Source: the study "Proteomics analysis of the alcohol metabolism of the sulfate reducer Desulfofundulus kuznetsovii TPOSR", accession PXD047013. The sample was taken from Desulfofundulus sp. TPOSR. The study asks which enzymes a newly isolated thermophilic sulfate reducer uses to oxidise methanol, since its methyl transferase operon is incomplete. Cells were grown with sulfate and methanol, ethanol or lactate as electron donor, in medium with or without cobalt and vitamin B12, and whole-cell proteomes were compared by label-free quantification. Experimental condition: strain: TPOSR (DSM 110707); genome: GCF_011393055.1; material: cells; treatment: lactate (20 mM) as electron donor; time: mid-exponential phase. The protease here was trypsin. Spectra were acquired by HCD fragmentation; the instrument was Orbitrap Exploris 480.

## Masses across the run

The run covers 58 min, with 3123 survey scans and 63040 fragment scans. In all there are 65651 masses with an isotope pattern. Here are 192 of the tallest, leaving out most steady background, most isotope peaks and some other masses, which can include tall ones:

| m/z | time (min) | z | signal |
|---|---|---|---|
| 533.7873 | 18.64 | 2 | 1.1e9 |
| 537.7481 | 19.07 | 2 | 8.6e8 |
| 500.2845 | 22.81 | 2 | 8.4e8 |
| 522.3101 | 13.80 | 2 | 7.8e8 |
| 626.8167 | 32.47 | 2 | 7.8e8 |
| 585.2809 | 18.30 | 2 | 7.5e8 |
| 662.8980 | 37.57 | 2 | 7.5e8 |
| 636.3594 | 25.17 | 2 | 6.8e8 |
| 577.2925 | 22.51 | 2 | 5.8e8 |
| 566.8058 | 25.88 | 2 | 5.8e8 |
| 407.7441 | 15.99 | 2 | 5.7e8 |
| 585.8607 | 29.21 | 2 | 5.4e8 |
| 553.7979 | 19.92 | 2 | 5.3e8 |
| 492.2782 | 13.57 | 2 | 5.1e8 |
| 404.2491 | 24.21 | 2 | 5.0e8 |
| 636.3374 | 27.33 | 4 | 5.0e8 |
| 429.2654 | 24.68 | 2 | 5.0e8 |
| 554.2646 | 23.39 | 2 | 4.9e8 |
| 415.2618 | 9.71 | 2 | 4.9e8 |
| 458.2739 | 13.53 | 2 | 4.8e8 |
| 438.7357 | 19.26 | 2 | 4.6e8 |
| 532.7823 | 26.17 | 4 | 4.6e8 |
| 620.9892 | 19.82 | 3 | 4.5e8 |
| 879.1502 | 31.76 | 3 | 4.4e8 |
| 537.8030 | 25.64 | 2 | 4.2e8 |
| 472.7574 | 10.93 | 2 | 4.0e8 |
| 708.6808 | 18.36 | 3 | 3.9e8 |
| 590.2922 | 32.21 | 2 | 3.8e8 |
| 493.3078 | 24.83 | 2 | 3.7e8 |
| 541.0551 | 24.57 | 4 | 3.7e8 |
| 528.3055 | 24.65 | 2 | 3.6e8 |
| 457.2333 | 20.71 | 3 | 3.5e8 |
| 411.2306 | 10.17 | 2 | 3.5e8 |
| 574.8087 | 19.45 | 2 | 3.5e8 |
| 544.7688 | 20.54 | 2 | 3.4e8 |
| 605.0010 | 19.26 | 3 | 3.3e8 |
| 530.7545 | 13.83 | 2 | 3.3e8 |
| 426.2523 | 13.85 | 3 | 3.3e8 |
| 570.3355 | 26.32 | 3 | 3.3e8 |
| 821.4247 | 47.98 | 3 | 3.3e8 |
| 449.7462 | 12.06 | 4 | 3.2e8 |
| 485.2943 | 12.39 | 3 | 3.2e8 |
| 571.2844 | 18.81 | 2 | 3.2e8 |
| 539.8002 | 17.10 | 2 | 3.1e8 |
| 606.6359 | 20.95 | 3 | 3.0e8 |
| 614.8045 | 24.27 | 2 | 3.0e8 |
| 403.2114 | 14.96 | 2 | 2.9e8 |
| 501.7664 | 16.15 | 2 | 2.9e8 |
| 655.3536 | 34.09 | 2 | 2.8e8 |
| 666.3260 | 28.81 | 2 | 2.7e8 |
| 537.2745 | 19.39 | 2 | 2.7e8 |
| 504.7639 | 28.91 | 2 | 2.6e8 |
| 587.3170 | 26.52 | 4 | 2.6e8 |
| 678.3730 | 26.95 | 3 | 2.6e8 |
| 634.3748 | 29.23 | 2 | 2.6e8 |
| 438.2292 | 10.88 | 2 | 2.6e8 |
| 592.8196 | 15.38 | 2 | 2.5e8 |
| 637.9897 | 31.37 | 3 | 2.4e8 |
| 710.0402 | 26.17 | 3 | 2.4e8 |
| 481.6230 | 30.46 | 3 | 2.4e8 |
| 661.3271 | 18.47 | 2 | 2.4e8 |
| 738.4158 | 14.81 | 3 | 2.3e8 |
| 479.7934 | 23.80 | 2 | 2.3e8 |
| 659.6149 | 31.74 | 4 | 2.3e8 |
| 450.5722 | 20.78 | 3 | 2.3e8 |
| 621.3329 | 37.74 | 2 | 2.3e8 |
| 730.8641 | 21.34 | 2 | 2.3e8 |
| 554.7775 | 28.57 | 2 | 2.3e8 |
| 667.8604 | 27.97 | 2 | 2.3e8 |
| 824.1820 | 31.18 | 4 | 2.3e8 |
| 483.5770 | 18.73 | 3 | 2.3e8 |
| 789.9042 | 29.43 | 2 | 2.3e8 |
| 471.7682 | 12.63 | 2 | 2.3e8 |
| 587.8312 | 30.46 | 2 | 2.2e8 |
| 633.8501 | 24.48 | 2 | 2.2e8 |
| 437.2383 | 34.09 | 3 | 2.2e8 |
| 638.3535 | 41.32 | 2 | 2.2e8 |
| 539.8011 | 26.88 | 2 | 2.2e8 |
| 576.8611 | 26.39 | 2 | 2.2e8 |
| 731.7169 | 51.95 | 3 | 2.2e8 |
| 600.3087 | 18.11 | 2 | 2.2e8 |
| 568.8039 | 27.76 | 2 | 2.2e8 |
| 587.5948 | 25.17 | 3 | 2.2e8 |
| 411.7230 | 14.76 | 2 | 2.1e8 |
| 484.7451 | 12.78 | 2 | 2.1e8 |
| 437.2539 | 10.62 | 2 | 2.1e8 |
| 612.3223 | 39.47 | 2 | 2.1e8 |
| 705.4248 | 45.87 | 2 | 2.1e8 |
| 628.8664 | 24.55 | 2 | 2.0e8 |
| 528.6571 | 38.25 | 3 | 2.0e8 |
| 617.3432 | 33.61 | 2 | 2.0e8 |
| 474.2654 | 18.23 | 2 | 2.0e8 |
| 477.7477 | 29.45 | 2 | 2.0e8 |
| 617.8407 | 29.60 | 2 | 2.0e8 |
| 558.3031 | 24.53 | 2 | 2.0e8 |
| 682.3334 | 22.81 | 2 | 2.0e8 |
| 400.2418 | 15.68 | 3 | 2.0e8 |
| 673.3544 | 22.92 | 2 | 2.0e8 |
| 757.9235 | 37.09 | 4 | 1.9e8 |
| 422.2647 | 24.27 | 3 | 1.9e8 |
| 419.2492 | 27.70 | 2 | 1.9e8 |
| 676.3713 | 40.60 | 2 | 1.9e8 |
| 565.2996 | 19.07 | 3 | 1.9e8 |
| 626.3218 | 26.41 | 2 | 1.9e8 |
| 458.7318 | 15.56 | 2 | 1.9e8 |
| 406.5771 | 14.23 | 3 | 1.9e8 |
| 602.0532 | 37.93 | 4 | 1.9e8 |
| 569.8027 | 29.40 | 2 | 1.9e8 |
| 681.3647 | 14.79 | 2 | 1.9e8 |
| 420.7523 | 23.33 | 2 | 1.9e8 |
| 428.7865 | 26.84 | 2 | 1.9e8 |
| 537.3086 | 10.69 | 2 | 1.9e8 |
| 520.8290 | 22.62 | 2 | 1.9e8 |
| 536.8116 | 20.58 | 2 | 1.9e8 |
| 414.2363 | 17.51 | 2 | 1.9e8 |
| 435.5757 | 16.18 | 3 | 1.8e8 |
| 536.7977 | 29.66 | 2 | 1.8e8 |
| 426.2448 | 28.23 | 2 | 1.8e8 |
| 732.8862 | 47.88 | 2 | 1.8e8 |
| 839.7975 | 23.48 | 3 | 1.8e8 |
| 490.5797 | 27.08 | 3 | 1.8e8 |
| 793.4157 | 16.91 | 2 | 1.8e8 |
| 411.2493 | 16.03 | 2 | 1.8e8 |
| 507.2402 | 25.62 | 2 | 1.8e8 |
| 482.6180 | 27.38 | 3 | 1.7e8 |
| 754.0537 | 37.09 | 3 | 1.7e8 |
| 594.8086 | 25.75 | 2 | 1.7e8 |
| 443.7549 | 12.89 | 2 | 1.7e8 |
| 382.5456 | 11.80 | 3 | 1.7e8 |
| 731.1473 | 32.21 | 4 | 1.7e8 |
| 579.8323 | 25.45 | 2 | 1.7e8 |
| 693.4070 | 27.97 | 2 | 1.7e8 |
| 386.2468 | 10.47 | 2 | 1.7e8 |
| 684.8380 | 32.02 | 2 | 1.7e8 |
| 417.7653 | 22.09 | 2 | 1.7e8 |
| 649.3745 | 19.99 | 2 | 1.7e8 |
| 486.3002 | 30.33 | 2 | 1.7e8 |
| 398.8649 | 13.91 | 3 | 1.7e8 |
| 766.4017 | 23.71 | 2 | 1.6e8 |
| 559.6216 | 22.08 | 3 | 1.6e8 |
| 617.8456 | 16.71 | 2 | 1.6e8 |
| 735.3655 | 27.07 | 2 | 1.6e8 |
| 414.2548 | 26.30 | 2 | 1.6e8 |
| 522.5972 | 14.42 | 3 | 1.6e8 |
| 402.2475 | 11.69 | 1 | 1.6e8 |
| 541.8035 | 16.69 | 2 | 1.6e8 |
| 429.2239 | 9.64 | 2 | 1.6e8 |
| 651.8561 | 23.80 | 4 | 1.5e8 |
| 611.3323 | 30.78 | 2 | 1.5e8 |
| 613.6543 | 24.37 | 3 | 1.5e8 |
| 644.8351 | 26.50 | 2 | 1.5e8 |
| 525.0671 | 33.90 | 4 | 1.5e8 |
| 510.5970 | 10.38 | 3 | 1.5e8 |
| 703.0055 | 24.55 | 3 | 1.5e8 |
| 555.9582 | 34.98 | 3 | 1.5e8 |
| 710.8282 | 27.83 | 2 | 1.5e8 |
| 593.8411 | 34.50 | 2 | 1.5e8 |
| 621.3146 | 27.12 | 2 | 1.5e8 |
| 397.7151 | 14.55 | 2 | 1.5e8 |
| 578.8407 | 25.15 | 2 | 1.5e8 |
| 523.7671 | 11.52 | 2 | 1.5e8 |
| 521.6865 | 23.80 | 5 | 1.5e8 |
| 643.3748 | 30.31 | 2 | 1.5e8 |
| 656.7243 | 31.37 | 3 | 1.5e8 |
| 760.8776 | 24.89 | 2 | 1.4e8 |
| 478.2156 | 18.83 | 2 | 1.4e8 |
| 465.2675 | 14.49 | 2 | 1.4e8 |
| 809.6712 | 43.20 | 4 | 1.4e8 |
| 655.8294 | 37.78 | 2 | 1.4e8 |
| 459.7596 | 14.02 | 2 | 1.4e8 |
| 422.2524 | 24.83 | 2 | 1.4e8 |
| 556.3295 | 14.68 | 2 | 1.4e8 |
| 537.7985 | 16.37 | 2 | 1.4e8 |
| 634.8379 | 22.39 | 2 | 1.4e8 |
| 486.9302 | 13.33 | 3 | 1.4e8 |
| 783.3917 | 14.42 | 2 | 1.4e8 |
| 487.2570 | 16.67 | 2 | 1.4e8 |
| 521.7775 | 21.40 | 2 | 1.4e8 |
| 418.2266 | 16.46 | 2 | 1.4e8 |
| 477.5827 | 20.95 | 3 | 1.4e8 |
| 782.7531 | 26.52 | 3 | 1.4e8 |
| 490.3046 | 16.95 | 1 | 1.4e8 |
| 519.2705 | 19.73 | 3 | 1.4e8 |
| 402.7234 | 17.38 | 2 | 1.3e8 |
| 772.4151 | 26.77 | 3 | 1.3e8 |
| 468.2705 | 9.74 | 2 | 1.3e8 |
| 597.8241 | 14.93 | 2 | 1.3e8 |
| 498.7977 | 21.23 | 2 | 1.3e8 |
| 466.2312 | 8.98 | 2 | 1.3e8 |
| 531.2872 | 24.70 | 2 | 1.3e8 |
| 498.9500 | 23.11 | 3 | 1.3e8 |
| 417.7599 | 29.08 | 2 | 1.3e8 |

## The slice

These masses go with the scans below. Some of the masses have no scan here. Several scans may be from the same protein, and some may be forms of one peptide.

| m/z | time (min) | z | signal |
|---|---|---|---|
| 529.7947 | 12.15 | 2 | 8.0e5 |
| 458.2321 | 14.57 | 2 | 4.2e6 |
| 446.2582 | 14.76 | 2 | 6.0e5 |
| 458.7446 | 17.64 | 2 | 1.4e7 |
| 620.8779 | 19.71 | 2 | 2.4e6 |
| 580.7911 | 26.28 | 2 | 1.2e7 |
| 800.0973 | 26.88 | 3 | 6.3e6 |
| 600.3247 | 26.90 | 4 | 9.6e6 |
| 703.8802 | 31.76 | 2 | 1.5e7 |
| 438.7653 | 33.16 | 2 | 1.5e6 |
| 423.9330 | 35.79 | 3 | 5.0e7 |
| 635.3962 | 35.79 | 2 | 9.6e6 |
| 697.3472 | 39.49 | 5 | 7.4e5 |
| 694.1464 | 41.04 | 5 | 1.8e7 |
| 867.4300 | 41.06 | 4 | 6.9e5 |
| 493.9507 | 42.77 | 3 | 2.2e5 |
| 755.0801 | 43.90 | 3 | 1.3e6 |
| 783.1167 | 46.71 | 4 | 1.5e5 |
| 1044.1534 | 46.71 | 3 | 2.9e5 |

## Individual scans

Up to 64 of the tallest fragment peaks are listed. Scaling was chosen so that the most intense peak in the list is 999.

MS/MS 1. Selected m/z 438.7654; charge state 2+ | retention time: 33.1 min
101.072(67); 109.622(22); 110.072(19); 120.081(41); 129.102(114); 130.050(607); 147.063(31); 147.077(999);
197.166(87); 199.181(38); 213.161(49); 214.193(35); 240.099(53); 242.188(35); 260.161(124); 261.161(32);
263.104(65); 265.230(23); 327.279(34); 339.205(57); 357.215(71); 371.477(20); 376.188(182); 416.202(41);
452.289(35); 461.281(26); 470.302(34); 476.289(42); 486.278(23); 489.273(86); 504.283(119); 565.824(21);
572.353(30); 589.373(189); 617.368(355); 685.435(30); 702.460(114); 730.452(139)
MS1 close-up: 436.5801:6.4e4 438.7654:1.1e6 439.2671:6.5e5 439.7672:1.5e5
Matches:
1) KLDFLIQ: fairly confident, 90%
2) KLDFLLQ: doubtful, 10%
The I/L forms fit the peaks equally well.
Fragment assignments for the first candidate:
147.077 y1
260.161 y2
242.188 b2
357.215 b3
504.283 b4
617.368 b5
730.452 b6
130.050 y1-NH3
339.205 b3-H2O
486.278 b4-H2O
214.193 a2
476.289 a4
589.373 a5
702.460 a6
261.161 internal FL
263.104 internal DF
376.188 internal LDF
489.273 internal LDFL
101.072 imm. Q
120.081 imm. F

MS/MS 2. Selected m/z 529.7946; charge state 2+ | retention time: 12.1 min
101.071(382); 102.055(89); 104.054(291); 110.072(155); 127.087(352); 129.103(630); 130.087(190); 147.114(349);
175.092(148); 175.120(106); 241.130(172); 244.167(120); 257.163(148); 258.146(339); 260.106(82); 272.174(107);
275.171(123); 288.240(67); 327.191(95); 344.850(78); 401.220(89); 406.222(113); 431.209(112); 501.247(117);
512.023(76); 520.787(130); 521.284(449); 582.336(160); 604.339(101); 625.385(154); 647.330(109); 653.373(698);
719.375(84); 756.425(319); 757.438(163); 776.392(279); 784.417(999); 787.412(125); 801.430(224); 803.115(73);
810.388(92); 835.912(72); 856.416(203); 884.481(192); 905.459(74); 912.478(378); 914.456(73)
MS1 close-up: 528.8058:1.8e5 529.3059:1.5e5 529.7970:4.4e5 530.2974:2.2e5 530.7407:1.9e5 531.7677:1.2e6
Matches:
1) TRPNLAMQK: confident, 98%
Fragment assignments:
147.114 y1
275.171 y2
801.430 y7
401.220 y7(2+)
582.336 b5
653.373 b6
327.191 b6(2+)
784.417 b7
912.478 b8
129.103 y1-H2O
130.087 y1-NH3
257.163 y2-H2O
258.146 y2-NH3
241.130 b2-NH3
756.425 a7
884.481 a8
520.787 p-H2O(2+)
521.284 p-NH3(2+)
260.106 internal MQ
101.071 imm. Q
104.054 imm. M

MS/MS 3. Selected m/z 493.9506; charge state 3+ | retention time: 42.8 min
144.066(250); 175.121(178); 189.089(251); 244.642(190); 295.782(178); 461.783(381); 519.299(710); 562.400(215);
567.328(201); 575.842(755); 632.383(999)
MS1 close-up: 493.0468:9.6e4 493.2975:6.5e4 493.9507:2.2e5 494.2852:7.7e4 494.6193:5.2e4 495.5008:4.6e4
Matches:
1) DTLLDILDRLHR: fairly confident, 90%
Fragment assignments:
175.121 y1
461.783 y7(2+)
519.299 y8(2+)
575.842 y9(2+)
632.383 y10(2+)
567.328 y9-NH3(2+)
189.089 a2

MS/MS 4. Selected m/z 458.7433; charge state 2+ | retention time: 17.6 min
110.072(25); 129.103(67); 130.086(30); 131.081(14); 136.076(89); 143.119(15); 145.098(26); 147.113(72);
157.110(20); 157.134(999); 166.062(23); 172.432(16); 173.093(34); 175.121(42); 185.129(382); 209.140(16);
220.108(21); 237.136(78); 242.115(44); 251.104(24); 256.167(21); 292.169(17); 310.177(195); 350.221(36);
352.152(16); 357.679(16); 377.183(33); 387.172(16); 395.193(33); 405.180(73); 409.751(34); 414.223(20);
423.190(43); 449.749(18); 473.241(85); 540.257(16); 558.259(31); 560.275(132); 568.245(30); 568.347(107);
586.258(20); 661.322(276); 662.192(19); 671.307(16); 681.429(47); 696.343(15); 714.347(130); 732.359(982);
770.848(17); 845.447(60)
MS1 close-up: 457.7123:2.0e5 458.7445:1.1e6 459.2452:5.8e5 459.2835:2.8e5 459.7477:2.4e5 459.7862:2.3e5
Matches:
1) ALATSYYK: confident, 99%
Fragment assignments:
147.113 y1
310.177 y2
473.241 y3
560.275 y4
661.322 y5
732.359 y6
845.447 y7
185.129 b2
256.167 b3
129.103 y1-H2O
130.086 y1-NH3
292.169 y2-H2O
714.347 y6-H2O
357.679 y6-H2O(2+)
414.223 y7-H2O(2+)
157.134 a2
145.098 internal AT-CO
173.093 internal AT
251.104 internal SY
352.152 internal TSY
423.190 internal ATSY
136.076 imm. Y

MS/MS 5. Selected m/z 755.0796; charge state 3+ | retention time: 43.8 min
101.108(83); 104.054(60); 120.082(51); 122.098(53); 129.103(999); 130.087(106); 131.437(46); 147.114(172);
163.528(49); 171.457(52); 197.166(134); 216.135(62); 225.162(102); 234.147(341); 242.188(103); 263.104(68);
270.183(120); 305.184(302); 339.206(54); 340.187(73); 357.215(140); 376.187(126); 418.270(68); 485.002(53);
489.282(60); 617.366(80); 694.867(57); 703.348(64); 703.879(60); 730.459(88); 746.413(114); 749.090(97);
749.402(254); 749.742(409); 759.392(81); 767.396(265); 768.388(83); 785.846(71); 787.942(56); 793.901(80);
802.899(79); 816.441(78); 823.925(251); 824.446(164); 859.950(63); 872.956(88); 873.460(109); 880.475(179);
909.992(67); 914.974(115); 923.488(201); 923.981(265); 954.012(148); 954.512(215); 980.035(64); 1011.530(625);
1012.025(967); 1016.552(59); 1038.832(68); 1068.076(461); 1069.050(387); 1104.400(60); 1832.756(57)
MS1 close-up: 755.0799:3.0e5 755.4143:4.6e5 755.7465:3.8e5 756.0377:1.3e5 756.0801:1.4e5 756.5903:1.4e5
Compared with scan 1, the neutral mass is about 1386.70 Da heavier. Recurring here: that scan's b2, b3, b5 and b6.
Matches:
1) KLDFLIQEMNREINTIASK: confident, 99%
Fragment assignments:
147.114 y1
234.147 y2
305.184 y3
418.270 y4
703.348 y12(2+)
767.396 y13(2+)
823.925 y14(2+)
880.475 y15(2+)
954.012 y16(2+)
1011.530 y17(2+)
1068.076 y18(2+)
242.188 b2
357.215 b3
617.366 b5
730.459 b6
694.867 b11(2+)
759.392 b12(2+)
872.956 b14(2+)
923.488 b15(2+)
980.035 b16(2+)
129.103 y1-H2O
130.087 y1-NH3
216.135 y2-H2O
225.162 b2-NH3
339.206 b3-H2O
340.187 b3-NH3
914.974 b15-NH3(2+)
101.108 a1
749.090 p-H2O(3+)
749.402 p-NH3(3+)
263.104 internal DF
376.187 internal LDF
104.054 imm. M
120.082 imm. F
749.742 p-NH3(3+) iso1
873.460 b14(2+) iso1
954.512 y16(2+) iso1
1012.025 y17(2+) iso1

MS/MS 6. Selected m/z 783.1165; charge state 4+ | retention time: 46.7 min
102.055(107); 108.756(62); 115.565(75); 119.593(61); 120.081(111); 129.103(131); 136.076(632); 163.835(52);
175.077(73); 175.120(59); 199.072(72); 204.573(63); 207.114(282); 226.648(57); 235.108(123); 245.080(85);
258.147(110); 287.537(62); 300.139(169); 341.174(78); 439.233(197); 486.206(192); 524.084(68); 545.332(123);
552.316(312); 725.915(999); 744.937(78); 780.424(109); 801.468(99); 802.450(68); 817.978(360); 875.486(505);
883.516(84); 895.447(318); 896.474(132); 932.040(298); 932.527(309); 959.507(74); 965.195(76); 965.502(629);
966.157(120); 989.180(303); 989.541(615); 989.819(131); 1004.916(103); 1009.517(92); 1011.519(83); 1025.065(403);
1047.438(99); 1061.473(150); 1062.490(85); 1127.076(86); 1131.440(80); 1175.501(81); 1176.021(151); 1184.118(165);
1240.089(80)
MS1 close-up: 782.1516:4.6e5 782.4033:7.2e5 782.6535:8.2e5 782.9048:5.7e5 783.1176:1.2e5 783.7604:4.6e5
Matches:
1) DTDRDFFM(+15.99)SAEEAKEYGIIDEVLTYR: fairly confident, 90%
Fragment assignments:
175.120 y1
439.233 y3
552.316 y4
780.424 y6
895.447 y7
1131.440 b9
1004.916 b17(2+)
1061.473 b18(2+)
1175.501 b20(2+)
199.072 b2-H2O
102.055 imm. E
120.081 imm. F
136.076 imm. Y

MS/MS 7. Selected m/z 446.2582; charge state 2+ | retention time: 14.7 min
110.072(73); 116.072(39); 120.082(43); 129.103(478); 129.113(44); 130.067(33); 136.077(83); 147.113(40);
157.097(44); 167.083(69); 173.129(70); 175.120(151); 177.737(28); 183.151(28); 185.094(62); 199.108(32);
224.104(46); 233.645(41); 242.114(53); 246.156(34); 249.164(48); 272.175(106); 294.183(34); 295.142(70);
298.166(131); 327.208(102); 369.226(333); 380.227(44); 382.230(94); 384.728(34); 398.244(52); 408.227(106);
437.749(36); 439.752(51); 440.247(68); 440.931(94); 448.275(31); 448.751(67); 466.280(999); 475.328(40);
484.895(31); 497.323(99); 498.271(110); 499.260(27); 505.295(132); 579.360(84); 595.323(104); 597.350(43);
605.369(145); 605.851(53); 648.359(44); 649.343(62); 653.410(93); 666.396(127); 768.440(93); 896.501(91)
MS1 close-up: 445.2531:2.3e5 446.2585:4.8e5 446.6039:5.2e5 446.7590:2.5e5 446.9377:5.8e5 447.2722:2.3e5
Matches:
1) AGPSLPPPR: confident, 99%
Fragment assignments:
175.120 y1
272.175 y2
369.226 y3
466.280 y4
233.645 y4(2+)
579.360 y5
666.396 y6
382.230 y7(2+)
295.142 b4-H2O
408.227 b5-H2O
437.749 p-NH3(2+)
224.104 internal GPS-H2O
242.114 internal GPS
129.113 imm. R

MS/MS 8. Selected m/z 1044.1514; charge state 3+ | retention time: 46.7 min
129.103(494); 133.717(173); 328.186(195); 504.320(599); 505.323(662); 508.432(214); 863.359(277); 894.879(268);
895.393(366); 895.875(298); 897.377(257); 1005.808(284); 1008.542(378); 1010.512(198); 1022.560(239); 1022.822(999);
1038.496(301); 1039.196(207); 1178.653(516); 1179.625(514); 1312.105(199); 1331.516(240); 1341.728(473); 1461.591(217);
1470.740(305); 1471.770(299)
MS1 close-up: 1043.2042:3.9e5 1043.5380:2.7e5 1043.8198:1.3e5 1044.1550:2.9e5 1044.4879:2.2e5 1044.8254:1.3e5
Matches:
1) DTDRDFFM(+15.99)SAEEAKEYGIIDEVLTYR isolated at M+1: tentative, 60%
Fragment assignments:
1008.542 y8
1178.653 y10
1341.728 y11
1470.740 y12
897.377 b7
1331.516 b11
894.879 b15(2+)

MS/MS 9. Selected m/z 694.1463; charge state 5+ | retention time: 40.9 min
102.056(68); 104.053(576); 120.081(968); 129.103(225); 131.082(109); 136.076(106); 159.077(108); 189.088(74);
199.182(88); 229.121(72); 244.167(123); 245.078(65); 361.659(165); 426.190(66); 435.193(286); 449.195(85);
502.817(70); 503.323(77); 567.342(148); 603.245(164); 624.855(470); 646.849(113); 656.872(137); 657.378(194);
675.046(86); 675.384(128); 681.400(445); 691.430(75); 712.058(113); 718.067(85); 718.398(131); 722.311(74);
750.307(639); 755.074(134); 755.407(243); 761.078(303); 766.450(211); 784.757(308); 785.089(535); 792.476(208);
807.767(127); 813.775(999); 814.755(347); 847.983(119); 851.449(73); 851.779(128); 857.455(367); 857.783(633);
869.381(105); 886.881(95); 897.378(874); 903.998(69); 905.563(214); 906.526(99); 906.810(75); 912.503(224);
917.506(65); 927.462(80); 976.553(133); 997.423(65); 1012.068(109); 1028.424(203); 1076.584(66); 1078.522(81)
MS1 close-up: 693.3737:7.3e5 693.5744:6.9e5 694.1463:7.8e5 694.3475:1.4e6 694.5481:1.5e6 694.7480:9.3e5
Matches:
1) DTDRDFFMSAEEAKEYGIIDEVLTYRKPK: confident, 99%
Fragment assignments:
244.167 y2
691.430 y5
792.476 y6
905.563 y7
502.817 y8(2+)
567.342 y9(2+)
624.855 y10(2+)
681.400 y11(2+)
766.450 y13(2+)
847.983 y14(2+)
912.503 y15(2+)
976.553 y16(2+)
1012.068 y17(2+)
675.046 y17(3+)
1076.584 y18(2+)
718.067 y18(3+)
761.078 y19(3+)
784.757 y20(3+)
813.775 y21(3+)
857.455 y22(3+)
603.245 b5
750.307 b6
897.378 b7
449.195 b7(2+)
1028.424 b8
886.881 b15(2+)
129.103 y1-H2O
903.998 y15-NH3(2+)
189.088 a2
722.311 a6
869.381 a7
131.082 internal SA-CO
159.077 internal SA
229.121 internal ID
245.078 internal DE
426.190 internal FFM
102.056 imm. E
104.053 imm. M
120.081 imm. F
136.076 imm. Y
503.323 y8(2+) iso1
675.384 y17(3+) iso1
718.398 y18(3+) iso1
785.089 y20(3+) iso1
857.783 y22(3+) iso1

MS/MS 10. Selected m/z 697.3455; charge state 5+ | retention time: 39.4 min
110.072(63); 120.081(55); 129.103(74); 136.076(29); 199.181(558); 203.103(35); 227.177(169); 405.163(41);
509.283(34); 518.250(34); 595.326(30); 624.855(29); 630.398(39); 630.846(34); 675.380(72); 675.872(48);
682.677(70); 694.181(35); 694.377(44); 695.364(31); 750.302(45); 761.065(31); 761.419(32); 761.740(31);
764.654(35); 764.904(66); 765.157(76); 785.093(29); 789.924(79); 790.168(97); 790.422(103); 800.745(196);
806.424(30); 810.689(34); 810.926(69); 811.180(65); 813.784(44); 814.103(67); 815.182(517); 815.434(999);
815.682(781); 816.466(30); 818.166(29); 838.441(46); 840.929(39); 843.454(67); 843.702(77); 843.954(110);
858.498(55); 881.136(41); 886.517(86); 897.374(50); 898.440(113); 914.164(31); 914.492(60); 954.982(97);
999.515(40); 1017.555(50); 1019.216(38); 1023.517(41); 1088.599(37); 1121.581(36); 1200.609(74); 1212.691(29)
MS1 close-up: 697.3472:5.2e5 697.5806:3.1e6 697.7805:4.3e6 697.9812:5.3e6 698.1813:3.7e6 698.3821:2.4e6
Relative to scan 9, this peptide measures about 16.00 Da heavier. Recurring here: scan 9's b6, b7, y10(2+) and y19(3+).
Matches:
1) DTDRDFFM(+15.99)SAEEAKEYGIIDEVLTYRKPK: tentative, 60%
Fragment assignments:
624.855 y10(2+)
761.065 y19(3+)
750.302 b6
897.374 b7
129.103 y1-H2O
120.081 imm. F
136.076 imm. Y

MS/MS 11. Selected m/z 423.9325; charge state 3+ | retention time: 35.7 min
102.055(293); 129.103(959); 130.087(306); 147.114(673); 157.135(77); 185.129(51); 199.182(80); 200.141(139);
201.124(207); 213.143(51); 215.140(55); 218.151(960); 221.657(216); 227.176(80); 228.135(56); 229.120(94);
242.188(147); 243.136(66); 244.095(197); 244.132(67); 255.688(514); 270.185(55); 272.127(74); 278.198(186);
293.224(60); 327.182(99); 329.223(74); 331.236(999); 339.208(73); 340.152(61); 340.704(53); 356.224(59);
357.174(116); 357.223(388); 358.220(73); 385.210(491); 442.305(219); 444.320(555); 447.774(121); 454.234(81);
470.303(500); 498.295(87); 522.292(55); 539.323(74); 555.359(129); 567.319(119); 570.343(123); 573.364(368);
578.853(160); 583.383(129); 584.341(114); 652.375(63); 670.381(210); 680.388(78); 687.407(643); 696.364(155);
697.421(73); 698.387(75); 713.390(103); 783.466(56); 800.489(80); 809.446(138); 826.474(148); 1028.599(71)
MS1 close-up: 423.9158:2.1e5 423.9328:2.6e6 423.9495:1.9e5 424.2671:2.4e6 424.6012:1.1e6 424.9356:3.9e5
Matches:
1) IKDILNELLAK: confident, 99%
Fragment assignments:
147.114 y1
218.151 y2
331.236 y3
444.320 y4
573.364 y5
687.407 y6
800.489 y7
1028.599 y9
578.853 y10(2+)
242.188 b2
470.303 b4
583.383 b5
697.421 b6
826.474 b7
129.103 y1-H2O
130.087 y1-NH3
200.141 y2-H2O
201.124 y2-NH3
670.381 y6-NH3
783.466 y7-NH3
570.343 y10-NH3(2+)
339.208 b3-H2O
340.704 b6-NH3(2+)
809.446 b7-NH3
329.223 a3
442.305 a4
157.135 internal LA-CO
185.129 internal LA
199.182 internal IL-CO
215.140 internal EL-CO
227.176 internal IL
228.135 internal LN
229.120 internal DI
243.136 internal EL
244.095 internal NE
244.132 internal KD
102.055 imm. E

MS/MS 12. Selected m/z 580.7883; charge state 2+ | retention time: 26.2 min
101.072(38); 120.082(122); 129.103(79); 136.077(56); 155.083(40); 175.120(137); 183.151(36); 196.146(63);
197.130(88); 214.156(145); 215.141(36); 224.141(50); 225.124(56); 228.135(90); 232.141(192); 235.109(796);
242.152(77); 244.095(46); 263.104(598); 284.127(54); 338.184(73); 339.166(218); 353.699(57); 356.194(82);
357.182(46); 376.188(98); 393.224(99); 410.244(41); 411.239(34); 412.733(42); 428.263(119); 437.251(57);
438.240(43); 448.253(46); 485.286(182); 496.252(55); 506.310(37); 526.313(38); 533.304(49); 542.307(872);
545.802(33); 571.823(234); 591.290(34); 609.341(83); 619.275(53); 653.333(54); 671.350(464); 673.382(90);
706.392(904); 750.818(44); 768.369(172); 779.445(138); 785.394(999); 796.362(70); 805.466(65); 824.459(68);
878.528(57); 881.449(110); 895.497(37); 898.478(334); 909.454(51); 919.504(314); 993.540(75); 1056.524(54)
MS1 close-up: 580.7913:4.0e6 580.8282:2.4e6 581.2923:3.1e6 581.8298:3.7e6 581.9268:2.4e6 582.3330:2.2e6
Matches:
1) DFLNEGGPVGR: fairly confident, 90%
Fragment assignments:
175.120 y1
232.141 y2
428.263 y4
485.286 y5
542.307 y6
671.350 y7
785.394 y8
898.478 y9
263.104 b2
376.188 b3
619.275 b5
411.239 y4-NH3
768.369 y8-NH3
881.449 y9-NH3
235.109 a2
155.083 internal GP
197.130 internal PV
228.135 internal LN
244.095 internal NE
339.166 internal LNE-H2O
357.182 internal LNE
120.082 imm. F

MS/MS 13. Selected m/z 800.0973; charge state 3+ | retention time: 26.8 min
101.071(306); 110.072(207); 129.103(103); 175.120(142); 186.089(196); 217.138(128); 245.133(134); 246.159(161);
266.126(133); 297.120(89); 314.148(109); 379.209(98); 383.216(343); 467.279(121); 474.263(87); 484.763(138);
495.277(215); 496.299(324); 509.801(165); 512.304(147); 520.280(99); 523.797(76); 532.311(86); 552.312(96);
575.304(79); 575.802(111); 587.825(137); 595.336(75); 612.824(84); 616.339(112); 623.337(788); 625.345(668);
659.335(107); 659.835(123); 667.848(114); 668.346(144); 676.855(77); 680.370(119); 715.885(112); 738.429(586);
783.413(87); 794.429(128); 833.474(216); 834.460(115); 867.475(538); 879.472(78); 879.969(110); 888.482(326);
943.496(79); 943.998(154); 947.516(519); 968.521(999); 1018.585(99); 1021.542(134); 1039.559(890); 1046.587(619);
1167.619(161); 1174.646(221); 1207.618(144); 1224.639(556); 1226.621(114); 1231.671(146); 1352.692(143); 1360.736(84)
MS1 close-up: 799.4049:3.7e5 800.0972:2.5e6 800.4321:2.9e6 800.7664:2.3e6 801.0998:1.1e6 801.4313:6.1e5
Matches:
1) IMLHQPLGGVQGQATEIEIHAR: confident, 99%
Fragment assignments:
175.120 y1
246.159 y2
383.216 y3
496.299 y4
625.345 y5
738.429 y6
867.475 y7
968.521 y8
484.763 y8(2+)
1039.559 y9
520.280 y9(2+)
1167.619 y10
1224.639 y11
612.824 y11(2+)
1352.692 y12
676.855 y12(2+)
783.413 y15(2+)
888.482 y17(2+)
245.133 b2
495.277 b4
623.337 b5
833.474 b7
947.516 b9
474.263 b9(2+)
1046.587 b10
523.797 b10(2+)
1174.646 b11
587.825 b11(2+)
1231.671 b12
616.339 b12(2+)
680.370 b13(2+)
715.885 b14(2+)
1021.542 y9-H2O
575.304 y10-H2O(2+)
575.802 y10-NH3(2+)
1207.618 y11-NH3
667.848 y12-H2O(2+)
668.346 y12-NH3(2+)
879.472 y17-H2O(2+)
879.969 y17-NH3(2+)
943.998 y18-NH3(2+)
217.138 a2
467.279 a4
1018.585 a10
794.429 p-NH3(3+)
186.089 internal QG
266.126 internal HQ
314.148 internal QGQ
379.209 internal LHQ
101.071 imm. Q
110.072 imm. H

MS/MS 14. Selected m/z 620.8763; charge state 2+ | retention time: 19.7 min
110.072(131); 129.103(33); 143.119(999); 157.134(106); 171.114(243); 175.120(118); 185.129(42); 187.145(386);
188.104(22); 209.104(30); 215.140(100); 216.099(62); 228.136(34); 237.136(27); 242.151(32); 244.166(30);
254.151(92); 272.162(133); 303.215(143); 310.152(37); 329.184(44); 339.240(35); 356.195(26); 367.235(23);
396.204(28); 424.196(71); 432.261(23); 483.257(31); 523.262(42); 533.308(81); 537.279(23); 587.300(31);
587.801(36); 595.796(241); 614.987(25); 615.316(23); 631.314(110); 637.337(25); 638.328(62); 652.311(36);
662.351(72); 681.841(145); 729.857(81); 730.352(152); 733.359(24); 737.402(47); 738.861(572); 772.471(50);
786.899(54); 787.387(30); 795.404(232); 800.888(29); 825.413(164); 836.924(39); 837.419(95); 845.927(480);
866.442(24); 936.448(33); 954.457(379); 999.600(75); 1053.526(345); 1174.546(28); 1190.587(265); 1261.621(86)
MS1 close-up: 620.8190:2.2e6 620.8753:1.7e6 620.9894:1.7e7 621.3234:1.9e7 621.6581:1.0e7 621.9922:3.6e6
Matches: unassigned
A peptide near this m/z would explain some peaks: GITINTAHVEYETEKR [z=3] - b2 171.114, y1 175.120, b3 272.162, y2 303.215, y4 533.308, y5 662.351, y6 825.413, y7 954.457, y8 1053.526, y9 1190.587, y10 1261.621

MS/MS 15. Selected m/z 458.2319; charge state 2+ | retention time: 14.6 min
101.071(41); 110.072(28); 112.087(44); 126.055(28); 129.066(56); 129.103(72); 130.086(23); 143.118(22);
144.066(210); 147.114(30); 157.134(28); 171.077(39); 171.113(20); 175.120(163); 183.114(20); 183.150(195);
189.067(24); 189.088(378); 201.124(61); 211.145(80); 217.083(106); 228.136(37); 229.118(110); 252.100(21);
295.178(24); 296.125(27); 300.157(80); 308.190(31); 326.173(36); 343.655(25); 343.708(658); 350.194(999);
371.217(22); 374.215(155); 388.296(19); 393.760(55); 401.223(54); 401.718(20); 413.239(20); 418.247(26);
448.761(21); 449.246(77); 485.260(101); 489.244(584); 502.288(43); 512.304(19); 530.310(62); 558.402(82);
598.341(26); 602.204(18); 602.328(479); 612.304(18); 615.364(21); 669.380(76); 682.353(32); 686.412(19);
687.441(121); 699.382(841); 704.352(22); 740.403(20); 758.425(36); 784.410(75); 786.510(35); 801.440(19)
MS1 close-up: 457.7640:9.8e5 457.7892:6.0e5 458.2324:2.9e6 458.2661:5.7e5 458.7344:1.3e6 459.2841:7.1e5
Matches:
1) DTPLDQAR: confident, 99%
Fragment assignments:
175.120 y1
374.215 y3
489.244 y4
602.328 y5
699.382 y6
350.194 y6(2+)
217.083 b2
682.353 y6-NH3
296.125 b3-H2O
189.088 a2
183.150 internal PL-CO
201.124 internal LD-CO
211.145 internal PL
229.118 internal LD
326.173 internal PLD
101.071 imm. Q
112.087 imm. R-NH3

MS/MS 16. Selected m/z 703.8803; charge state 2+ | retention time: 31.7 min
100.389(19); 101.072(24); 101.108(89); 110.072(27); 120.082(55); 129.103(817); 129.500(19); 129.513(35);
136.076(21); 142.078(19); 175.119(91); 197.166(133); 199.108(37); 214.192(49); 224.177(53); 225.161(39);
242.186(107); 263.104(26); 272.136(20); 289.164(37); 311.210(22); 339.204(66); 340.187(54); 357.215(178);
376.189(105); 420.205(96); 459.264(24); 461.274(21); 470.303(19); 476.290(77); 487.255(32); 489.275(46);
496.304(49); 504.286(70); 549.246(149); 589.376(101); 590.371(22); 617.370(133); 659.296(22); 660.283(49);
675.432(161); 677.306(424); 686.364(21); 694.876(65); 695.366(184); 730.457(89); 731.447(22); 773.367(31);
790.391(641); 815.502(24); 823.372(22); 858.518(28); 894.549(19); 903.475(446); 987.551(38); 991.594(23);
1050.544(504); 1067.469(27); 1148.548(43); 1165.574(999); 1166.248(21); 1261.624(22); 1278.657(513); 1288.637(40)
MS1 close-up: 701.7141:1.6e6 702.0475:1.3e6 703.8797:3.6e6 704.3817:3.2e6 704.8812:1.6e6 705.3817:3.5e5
Compared with scan 1, the neutral mass is about 530.23 Da heavier. The peaks in common include scan 1's b2, b3, b4, b5 and b6. Moved by the same mass: that scan's y1 to 677.306 (y5 here), y2 to 790.391 (y6 here).
Matches:
1) KLDFLIQEMNR: confident, 99%
Fragment assignments:
175.119 y1
289.164 y2
420.205 y3
549.246 y4
677.306 y5
790.391 y6
903.475 y7
1050.544 y8
1165.574 y9
1278.657 y10
242.186 b2
357.215 b3
504.286 b4
617.370 b5
730.457 b6
858.518 b7
987.551 b8
272.136 y2-NH3
659.296 y5-H2O
660.283 y5-NH3
773.367 y6-NH3
1148.548 y9-NH3
1261.624 y10-NH3
224.177 b2-H2O
225.161 b2-NH3
339.204 b3-H2O
340.187 b3-NH3
487.255 b4-NH3
101.108 a1
214.192 a2
476.290 a4
589.376 a5
694.876 p-H2O(2+)
695.366 p-NH3(2+)
263.104 internal DF
376.189 internal LDF
489.275 internal LDFL
101.072 imm. Q
120.082 imm. F

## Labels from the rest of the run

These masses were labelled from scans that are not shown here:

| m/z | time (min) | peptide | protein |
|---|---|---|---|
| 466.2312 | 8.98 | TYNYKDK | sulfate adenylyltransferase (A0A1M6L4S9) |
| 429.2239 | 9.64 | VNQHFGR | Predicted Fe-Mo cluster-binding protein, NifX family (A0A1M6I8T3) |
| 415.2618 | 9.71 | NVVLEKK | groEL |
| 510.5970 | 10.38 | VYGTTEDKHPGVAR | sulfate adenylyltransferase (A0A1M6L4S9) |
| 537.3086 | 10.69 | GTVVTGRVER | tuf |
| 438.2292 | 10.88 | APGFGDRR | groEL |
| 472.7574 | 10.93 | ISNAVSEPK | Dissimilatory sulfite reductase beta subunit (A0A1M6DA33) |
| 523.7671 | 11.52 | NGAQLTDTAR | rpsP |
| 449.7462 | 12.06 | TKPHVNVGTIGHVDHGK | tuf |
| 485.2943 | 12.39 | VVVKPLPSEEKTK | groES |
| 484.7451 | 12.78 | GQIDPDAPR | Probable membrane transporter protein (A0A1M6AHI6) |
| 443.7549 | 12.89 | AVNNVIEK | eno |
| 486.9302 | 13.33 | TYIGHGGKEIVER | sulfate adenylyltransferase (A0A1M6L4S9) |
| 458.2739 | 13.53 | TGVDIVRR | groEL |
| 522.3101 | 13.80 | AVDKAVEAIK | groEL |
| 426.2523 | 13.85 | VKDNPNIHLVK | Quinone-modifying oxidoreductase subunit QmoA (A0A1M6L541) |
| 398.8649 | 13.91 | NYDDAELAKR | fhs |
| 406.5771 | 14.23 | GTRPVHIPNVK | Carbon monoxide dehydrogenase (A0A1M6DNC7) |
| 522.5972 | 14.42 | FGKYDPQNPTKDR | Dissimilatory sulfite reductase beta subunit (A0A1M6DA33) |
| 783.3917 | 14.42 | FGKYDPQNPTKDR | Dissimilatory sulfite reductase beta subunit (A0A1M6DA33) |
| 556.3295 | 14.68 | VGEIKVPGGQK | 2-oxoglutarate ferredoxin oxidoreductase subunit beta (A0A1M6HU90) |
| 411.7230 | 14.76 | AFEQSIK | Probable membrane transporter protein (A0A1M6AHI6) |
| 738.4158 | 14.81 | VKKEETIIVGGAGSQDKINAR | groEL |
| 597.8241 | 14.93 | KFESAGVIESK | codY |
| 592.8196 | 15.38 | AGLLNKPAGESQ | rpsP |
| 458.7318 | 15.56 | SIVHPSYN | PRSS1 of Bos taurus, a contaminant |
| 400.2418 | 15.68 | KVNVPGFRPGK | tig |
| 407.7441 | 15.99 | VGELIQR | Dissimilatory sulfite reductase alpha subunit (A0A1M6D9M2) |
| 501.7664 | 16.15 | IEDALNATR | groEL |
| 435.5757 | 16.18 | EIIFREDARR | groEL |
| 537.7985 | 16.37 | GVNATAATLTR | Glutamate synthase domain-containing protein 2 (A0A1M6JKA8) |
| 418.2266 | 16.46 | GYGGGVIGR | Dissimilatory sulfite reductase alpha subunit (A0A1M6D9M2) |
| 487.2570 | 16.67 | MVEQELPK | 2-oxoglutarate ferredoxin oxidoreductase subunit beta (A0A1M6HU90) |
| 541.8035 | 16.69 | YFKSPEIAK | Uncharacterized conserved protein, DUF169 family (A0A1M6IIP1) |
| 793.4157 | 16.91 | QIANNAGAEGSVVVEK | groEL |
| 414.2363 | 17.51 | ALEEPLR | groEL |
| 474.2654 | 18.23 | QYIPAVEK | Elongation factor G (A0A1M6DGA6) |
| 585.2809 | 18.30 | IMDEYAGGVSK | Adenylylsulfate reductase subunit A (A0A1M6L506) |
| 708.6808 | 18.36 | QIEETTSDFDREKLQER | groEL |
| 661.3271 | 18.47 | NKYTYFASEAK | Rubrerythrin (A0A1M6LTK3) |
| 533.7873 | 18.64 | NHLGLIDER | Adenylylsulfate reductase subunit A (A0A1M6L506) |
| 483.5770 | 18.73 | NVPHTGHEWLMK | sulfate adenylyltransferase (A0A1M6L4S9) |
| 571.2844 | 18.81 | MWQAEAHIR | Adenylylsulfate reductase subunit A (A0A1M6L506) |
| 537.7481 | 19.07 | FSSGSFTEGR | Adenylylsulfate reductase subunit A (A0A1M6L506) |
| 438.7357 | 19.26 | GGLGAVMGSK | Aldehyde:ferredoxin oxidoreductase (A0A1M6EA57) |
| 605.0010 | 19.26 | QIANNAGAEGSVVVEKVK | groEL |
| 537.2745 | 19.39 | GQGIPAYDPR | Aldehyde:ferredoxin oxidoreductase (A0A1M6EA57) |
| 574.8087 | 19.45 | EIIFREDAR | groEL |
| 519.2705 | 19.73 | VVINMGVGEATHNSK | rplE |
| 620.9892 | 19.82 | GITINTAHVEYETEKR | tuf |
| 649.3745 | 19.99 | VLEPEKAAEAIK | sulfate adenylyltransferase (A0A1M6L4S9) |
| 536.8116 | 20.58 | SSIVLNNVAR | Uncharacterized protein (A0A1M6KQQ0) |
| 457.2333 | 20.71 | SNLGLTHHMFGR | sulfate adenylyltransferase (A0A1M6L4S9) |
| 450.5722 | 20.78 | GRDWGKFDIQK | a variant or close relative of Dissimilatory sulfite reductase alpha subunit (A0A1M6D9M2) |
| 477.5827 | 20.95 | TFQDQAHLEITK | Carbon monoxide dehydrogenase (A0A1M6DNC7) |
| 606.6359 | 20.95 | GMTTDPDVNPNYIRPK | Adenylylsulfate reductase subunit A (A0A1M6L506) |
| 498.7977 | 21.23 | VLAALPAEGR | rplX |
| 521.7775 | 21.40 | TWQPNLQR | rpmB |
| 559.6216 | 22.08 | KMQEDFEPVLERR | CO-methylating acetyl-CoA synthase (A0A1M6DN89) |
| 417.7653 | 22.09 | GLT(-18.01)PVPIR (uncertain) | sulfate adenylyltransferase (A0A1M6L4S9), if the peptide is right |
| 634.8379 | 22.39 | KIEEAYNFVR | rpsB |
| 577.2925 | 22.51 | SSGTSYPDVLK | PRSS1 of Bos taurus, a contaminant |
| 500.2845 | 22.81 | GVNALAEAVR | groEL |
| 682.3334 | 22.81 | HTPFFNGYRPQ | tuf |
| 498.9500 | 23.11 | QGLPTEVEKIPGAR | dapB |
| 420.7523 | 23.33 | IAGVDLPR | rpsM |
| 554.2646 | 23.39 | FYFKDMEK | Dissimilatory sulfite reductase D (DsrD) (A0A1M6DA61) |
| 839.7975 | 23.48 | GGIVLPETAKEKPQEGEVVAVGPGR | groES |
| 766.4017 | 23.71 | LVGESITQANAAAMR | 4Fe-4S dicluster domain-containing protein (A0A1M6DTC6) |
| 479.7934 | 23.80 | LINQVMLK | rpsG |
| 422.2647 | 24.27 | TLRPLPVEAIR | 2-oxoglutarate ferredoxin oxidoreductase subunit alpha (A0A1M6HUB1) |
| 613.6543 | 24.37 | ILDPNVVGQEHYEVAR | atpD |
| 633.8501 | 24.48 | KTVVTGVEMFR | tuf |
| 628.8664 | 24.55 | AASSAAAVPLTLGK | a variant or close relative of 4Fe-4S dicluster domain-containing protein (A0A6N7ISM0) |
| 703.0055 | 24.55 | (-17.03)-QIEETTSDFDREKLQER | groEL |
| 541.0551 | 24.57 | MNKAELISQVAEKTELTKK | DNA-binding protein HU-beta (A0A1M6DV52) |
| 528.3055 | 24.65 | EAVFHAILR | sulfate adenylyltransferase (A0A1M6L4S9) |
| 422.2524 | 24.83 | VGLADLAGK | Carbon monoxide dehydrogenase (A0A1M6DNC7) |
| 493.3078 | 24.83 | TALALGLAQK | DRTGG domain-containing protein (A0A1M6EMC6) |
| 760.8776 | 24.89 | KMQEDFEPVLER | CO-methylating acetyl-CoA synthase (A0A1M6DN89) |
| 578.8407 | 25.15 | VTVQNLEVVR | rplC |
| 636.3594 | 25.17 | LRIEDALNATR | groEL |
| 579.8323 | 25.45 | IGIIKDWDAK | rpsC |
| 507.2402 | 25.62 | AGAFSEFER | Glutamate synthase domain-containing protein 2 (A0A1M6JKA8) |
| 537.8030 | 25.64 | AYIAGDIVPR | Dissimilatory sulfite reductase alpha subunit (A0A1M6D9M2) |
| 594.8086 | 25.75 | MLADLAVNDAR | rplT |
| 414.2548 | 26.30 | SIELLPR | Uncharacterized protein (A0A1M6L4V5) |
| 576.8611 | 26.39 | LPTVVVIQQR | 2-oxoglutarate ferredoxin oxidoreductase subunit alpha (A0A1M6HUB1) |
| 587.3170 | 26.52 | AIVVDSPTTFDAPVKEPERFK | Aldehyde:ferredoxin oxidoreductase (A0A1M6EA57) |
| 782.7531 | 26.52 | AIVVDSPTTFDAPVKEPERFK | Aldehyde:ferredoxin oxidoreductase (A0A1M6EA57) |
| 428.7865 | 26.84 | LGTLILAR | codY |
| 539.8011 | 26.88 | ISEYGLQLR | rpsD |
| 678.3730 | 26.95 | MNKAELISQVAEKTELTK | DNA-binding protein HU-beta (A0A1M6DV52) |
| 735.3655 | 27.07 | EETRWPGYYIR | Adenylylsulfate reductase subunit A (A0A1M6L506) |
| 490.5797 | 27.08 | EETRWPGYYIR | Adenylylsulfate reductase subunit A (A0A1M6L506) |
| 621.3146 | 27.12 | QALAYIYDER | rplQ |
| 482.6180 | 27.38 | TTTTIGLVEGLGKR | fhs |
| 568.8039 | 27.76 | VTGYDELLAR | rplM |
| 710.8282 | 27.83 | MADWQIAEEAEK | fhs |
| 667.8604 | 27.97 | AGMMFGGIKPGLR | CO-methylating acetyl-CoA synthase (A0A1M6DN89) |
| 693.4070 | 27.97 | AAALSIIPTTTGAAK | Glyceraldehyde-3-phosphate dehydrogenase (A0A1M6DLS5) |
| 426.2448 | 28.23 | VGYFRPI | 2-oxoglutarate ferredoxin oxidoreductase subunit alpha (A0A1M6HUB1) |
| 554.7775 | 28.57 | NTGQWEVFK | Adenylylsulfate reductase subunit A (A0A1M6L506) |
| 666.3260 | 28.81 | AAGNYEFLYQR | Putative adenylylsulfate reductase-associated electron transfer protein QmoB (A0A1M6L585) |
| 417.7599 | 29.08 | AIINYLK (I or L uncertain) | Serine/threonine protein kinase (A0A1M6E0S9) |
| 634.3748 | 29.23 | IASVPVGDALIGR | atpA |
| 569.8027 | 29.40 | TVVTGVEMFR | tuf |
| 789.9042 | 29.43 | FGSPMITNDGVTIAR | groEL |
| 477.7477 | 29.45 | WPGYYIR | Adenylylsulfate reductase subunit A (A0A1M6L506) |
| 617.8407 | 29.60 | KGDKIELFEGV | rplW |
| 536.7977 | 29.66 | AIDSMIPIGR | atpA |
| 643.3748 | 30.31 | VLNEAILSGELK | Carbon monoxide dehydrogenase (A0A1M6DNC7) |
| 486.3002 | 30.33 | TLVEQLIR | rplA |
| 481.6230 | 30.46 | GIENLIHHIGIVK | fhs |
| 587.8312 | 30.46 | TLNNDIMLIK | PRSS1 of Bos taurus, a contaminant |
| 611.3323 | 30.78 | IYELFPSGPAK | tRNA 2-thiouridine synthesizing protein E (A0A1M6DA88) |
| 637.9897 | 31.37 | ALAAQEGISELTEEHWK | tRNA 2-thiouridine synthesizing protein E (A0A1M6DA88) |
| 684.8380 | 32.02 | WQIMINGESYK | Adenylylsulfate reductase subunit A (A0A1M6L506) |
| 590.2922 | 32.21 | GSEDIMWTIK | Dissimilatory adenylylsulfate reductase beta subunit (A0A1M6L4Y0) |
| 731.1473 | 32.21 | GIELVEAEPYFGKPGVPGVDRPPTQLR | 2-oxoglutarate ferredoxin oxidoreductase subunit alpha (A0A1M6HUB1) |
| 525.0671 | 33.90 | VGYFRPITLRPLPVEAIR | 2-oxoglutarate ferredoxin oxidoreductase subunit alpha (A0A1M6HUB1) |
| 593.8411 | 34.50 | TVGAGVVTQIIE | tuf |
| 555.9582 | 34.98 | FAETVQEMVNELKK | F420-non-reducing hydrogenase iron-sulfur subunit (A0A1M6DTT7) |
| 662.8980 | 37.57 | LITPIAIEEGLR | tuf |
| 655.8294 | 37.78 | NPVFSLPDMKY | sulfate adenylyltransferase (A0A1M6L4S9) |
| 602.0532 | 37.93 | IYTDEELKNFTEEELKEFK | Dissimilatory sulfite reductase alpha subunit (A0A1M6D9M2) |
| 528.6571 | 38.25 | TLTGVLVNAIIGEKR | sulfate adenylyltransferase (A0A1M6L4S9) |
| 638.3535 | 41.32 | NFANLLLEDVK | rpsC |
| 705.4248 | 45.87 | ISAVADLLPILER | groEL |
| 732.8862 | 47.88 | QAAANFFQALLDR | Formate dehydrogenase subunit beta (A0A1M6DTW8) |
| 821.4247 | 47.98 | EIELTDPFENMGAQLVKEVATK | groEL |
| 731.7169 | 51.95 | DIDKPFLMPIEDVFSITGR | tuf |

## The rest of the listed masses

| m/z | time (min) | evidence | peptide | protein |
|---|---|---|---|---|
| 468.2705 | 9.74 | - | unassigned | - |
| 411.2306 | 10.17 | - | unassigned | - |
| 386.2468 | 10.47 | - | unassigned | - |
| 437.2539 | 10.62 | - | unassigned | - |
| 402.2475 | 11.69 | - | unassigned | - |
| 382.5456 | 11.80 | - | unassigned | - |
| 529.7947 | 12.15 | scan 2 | TRPNLAMQK | cas4a |
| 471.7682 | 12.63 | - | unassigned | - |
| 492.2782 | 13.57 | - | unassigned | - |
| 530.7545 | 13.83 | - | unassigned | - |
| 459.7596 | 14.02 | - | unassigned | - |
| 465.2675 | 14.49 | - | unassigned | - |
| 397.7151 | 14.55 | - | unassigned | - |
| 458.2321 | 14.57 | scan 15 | DTPLDQAR | TIGR00255 family protein (A0A1M6BQM2) |
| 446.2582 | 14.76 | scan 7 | AGPSLPPPR | cheB |
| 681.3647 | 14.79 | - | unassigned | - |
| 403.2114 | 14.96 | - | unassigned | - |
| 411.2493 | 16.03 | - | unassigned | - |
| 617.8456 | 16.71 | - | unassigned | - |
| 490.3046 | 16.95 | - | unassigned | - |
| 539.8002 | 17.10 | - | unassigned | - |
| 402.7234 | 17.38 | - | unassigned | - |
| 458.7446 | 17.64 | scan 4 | ALATSYYK | TIGR00255 family protein (A0A1M6BQM2) |
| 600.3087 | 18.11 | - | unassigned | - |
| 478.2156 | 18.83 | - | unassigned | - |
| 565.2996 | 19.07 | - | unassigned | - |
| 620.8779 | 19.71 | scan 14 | unassigned | - |
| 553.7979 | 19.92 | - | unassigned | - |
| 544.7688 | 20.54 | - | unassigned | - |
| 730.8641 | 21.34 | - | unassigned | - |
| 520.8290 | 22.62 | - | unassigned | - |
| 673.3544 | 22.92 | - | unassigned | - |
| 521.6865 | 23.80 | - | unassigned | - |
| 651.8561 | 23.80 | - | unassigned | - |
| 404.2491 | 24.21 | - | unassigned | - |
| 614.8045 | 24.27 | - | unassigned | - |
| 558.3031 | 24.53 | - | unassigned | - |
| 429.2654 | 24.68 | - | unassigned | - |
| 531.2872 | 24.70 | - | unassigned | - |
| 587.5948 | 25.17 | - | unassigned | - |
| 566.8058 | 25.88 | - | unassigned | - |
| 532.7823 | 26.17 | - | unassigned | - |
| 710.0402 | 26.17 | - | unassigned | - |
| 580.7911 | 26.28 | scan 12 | DFLNEGGPVGR | TIGR00255 family protein (A0A1M6BQM2) |
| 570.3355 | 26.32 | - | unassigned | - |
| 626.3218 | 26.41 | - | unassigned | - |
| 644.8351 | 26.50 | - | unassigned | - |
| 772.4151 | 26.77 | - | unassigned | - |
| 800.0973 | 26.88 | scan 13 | IMLHQPLGGVQGQATEIEIHAR | clpP |
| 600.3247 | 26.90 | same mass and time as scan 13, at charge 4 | IMLHQPLGGVQGQATEIEIHAR | clpP |
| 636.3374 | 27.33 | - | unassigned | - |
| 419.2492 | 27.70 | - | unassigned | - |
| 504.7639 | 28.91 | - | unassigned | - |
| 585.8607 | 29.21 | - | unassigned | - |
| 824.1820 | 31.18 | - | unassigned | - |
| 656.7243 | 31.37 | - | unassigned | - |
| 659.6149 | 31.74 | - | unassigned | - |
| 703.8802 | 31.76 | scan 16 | KLDFLIQEMNR | TIGR00255 family protein (A0A1M6BQM2) |
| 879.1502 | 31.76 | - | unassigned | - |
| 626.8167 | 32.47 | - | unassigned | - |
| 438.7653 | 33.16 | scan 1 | KLDFLIQ | TIGR00255 family protein (A0A1M6BQM2) |
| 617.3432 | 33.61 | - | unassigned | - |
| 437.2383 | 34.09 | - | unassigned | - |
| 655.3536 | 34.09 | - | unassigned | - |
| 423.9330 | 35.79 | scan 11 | IKDILNELLAK | clpP |
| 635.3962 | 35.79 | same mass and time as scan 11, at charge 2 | IKDILNELLAK | clpP |
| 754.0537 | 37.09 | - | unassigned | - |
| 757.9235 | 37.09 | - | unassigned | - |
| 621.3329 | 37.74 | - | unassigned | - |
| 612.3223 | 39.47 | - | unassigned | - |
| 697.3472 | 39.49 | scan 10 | DTDRDFFM(+15.99)SAEEAKEYGIIDEVLTYRKPK (uncertain) | clpP, if the peptide is right |
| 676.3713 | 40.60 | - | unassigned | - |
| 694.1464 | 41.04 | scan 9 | DTDRDFFMSAEEAKEYGIIDEVLTYRKPK | clpP |
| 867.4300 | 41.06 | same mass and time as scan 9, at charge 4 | DTDRDFFMSAEEAKEYGIIDEVLTYRKPK | clpP |
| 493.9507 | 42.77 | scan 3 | DTLLDILDRLHR | ABC transporter ATP-binding protein (A0A1M6MGD6) |
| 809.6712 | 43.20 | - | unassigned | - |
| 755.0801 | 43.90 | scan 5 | KLDFLIQEMNREINTIASK | TIGR00255 family protein (A0A1M6BQM2) |
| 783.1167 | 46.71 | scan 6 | DTDRDFFM(+15.99)SAEEAKEYGIIDEVLTYR | clpP |
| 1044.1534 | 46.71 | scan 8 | DTDRDFFM(+15.99)SAEEAKEYGIIDEVLTYR isolated at M+1 (uncertain) | clpP, if the peptide is right |

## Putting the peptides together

- Scans 1, 4, 5, 12, 15 and 16: 6 peptides of TIGR00255 family protein (SAMN02745219_00478, A0A1M6BQM2, Desulfofundulus thermosubterraneus). These scans cover residues 83-90, 198-205 and 235-264 of its 292 residues.
- Scans 6, 9, 11 and 13: 4 peptides of ATP-dependent Clp protease proteolytic subunit (clpP, A0A1M6IYQ1, Desulfofundulus thermosubterraneus). These scans cover residues 121-142, 147-157 and 169-197 of its 197 residues. Scans 8 and 10 may belong here too.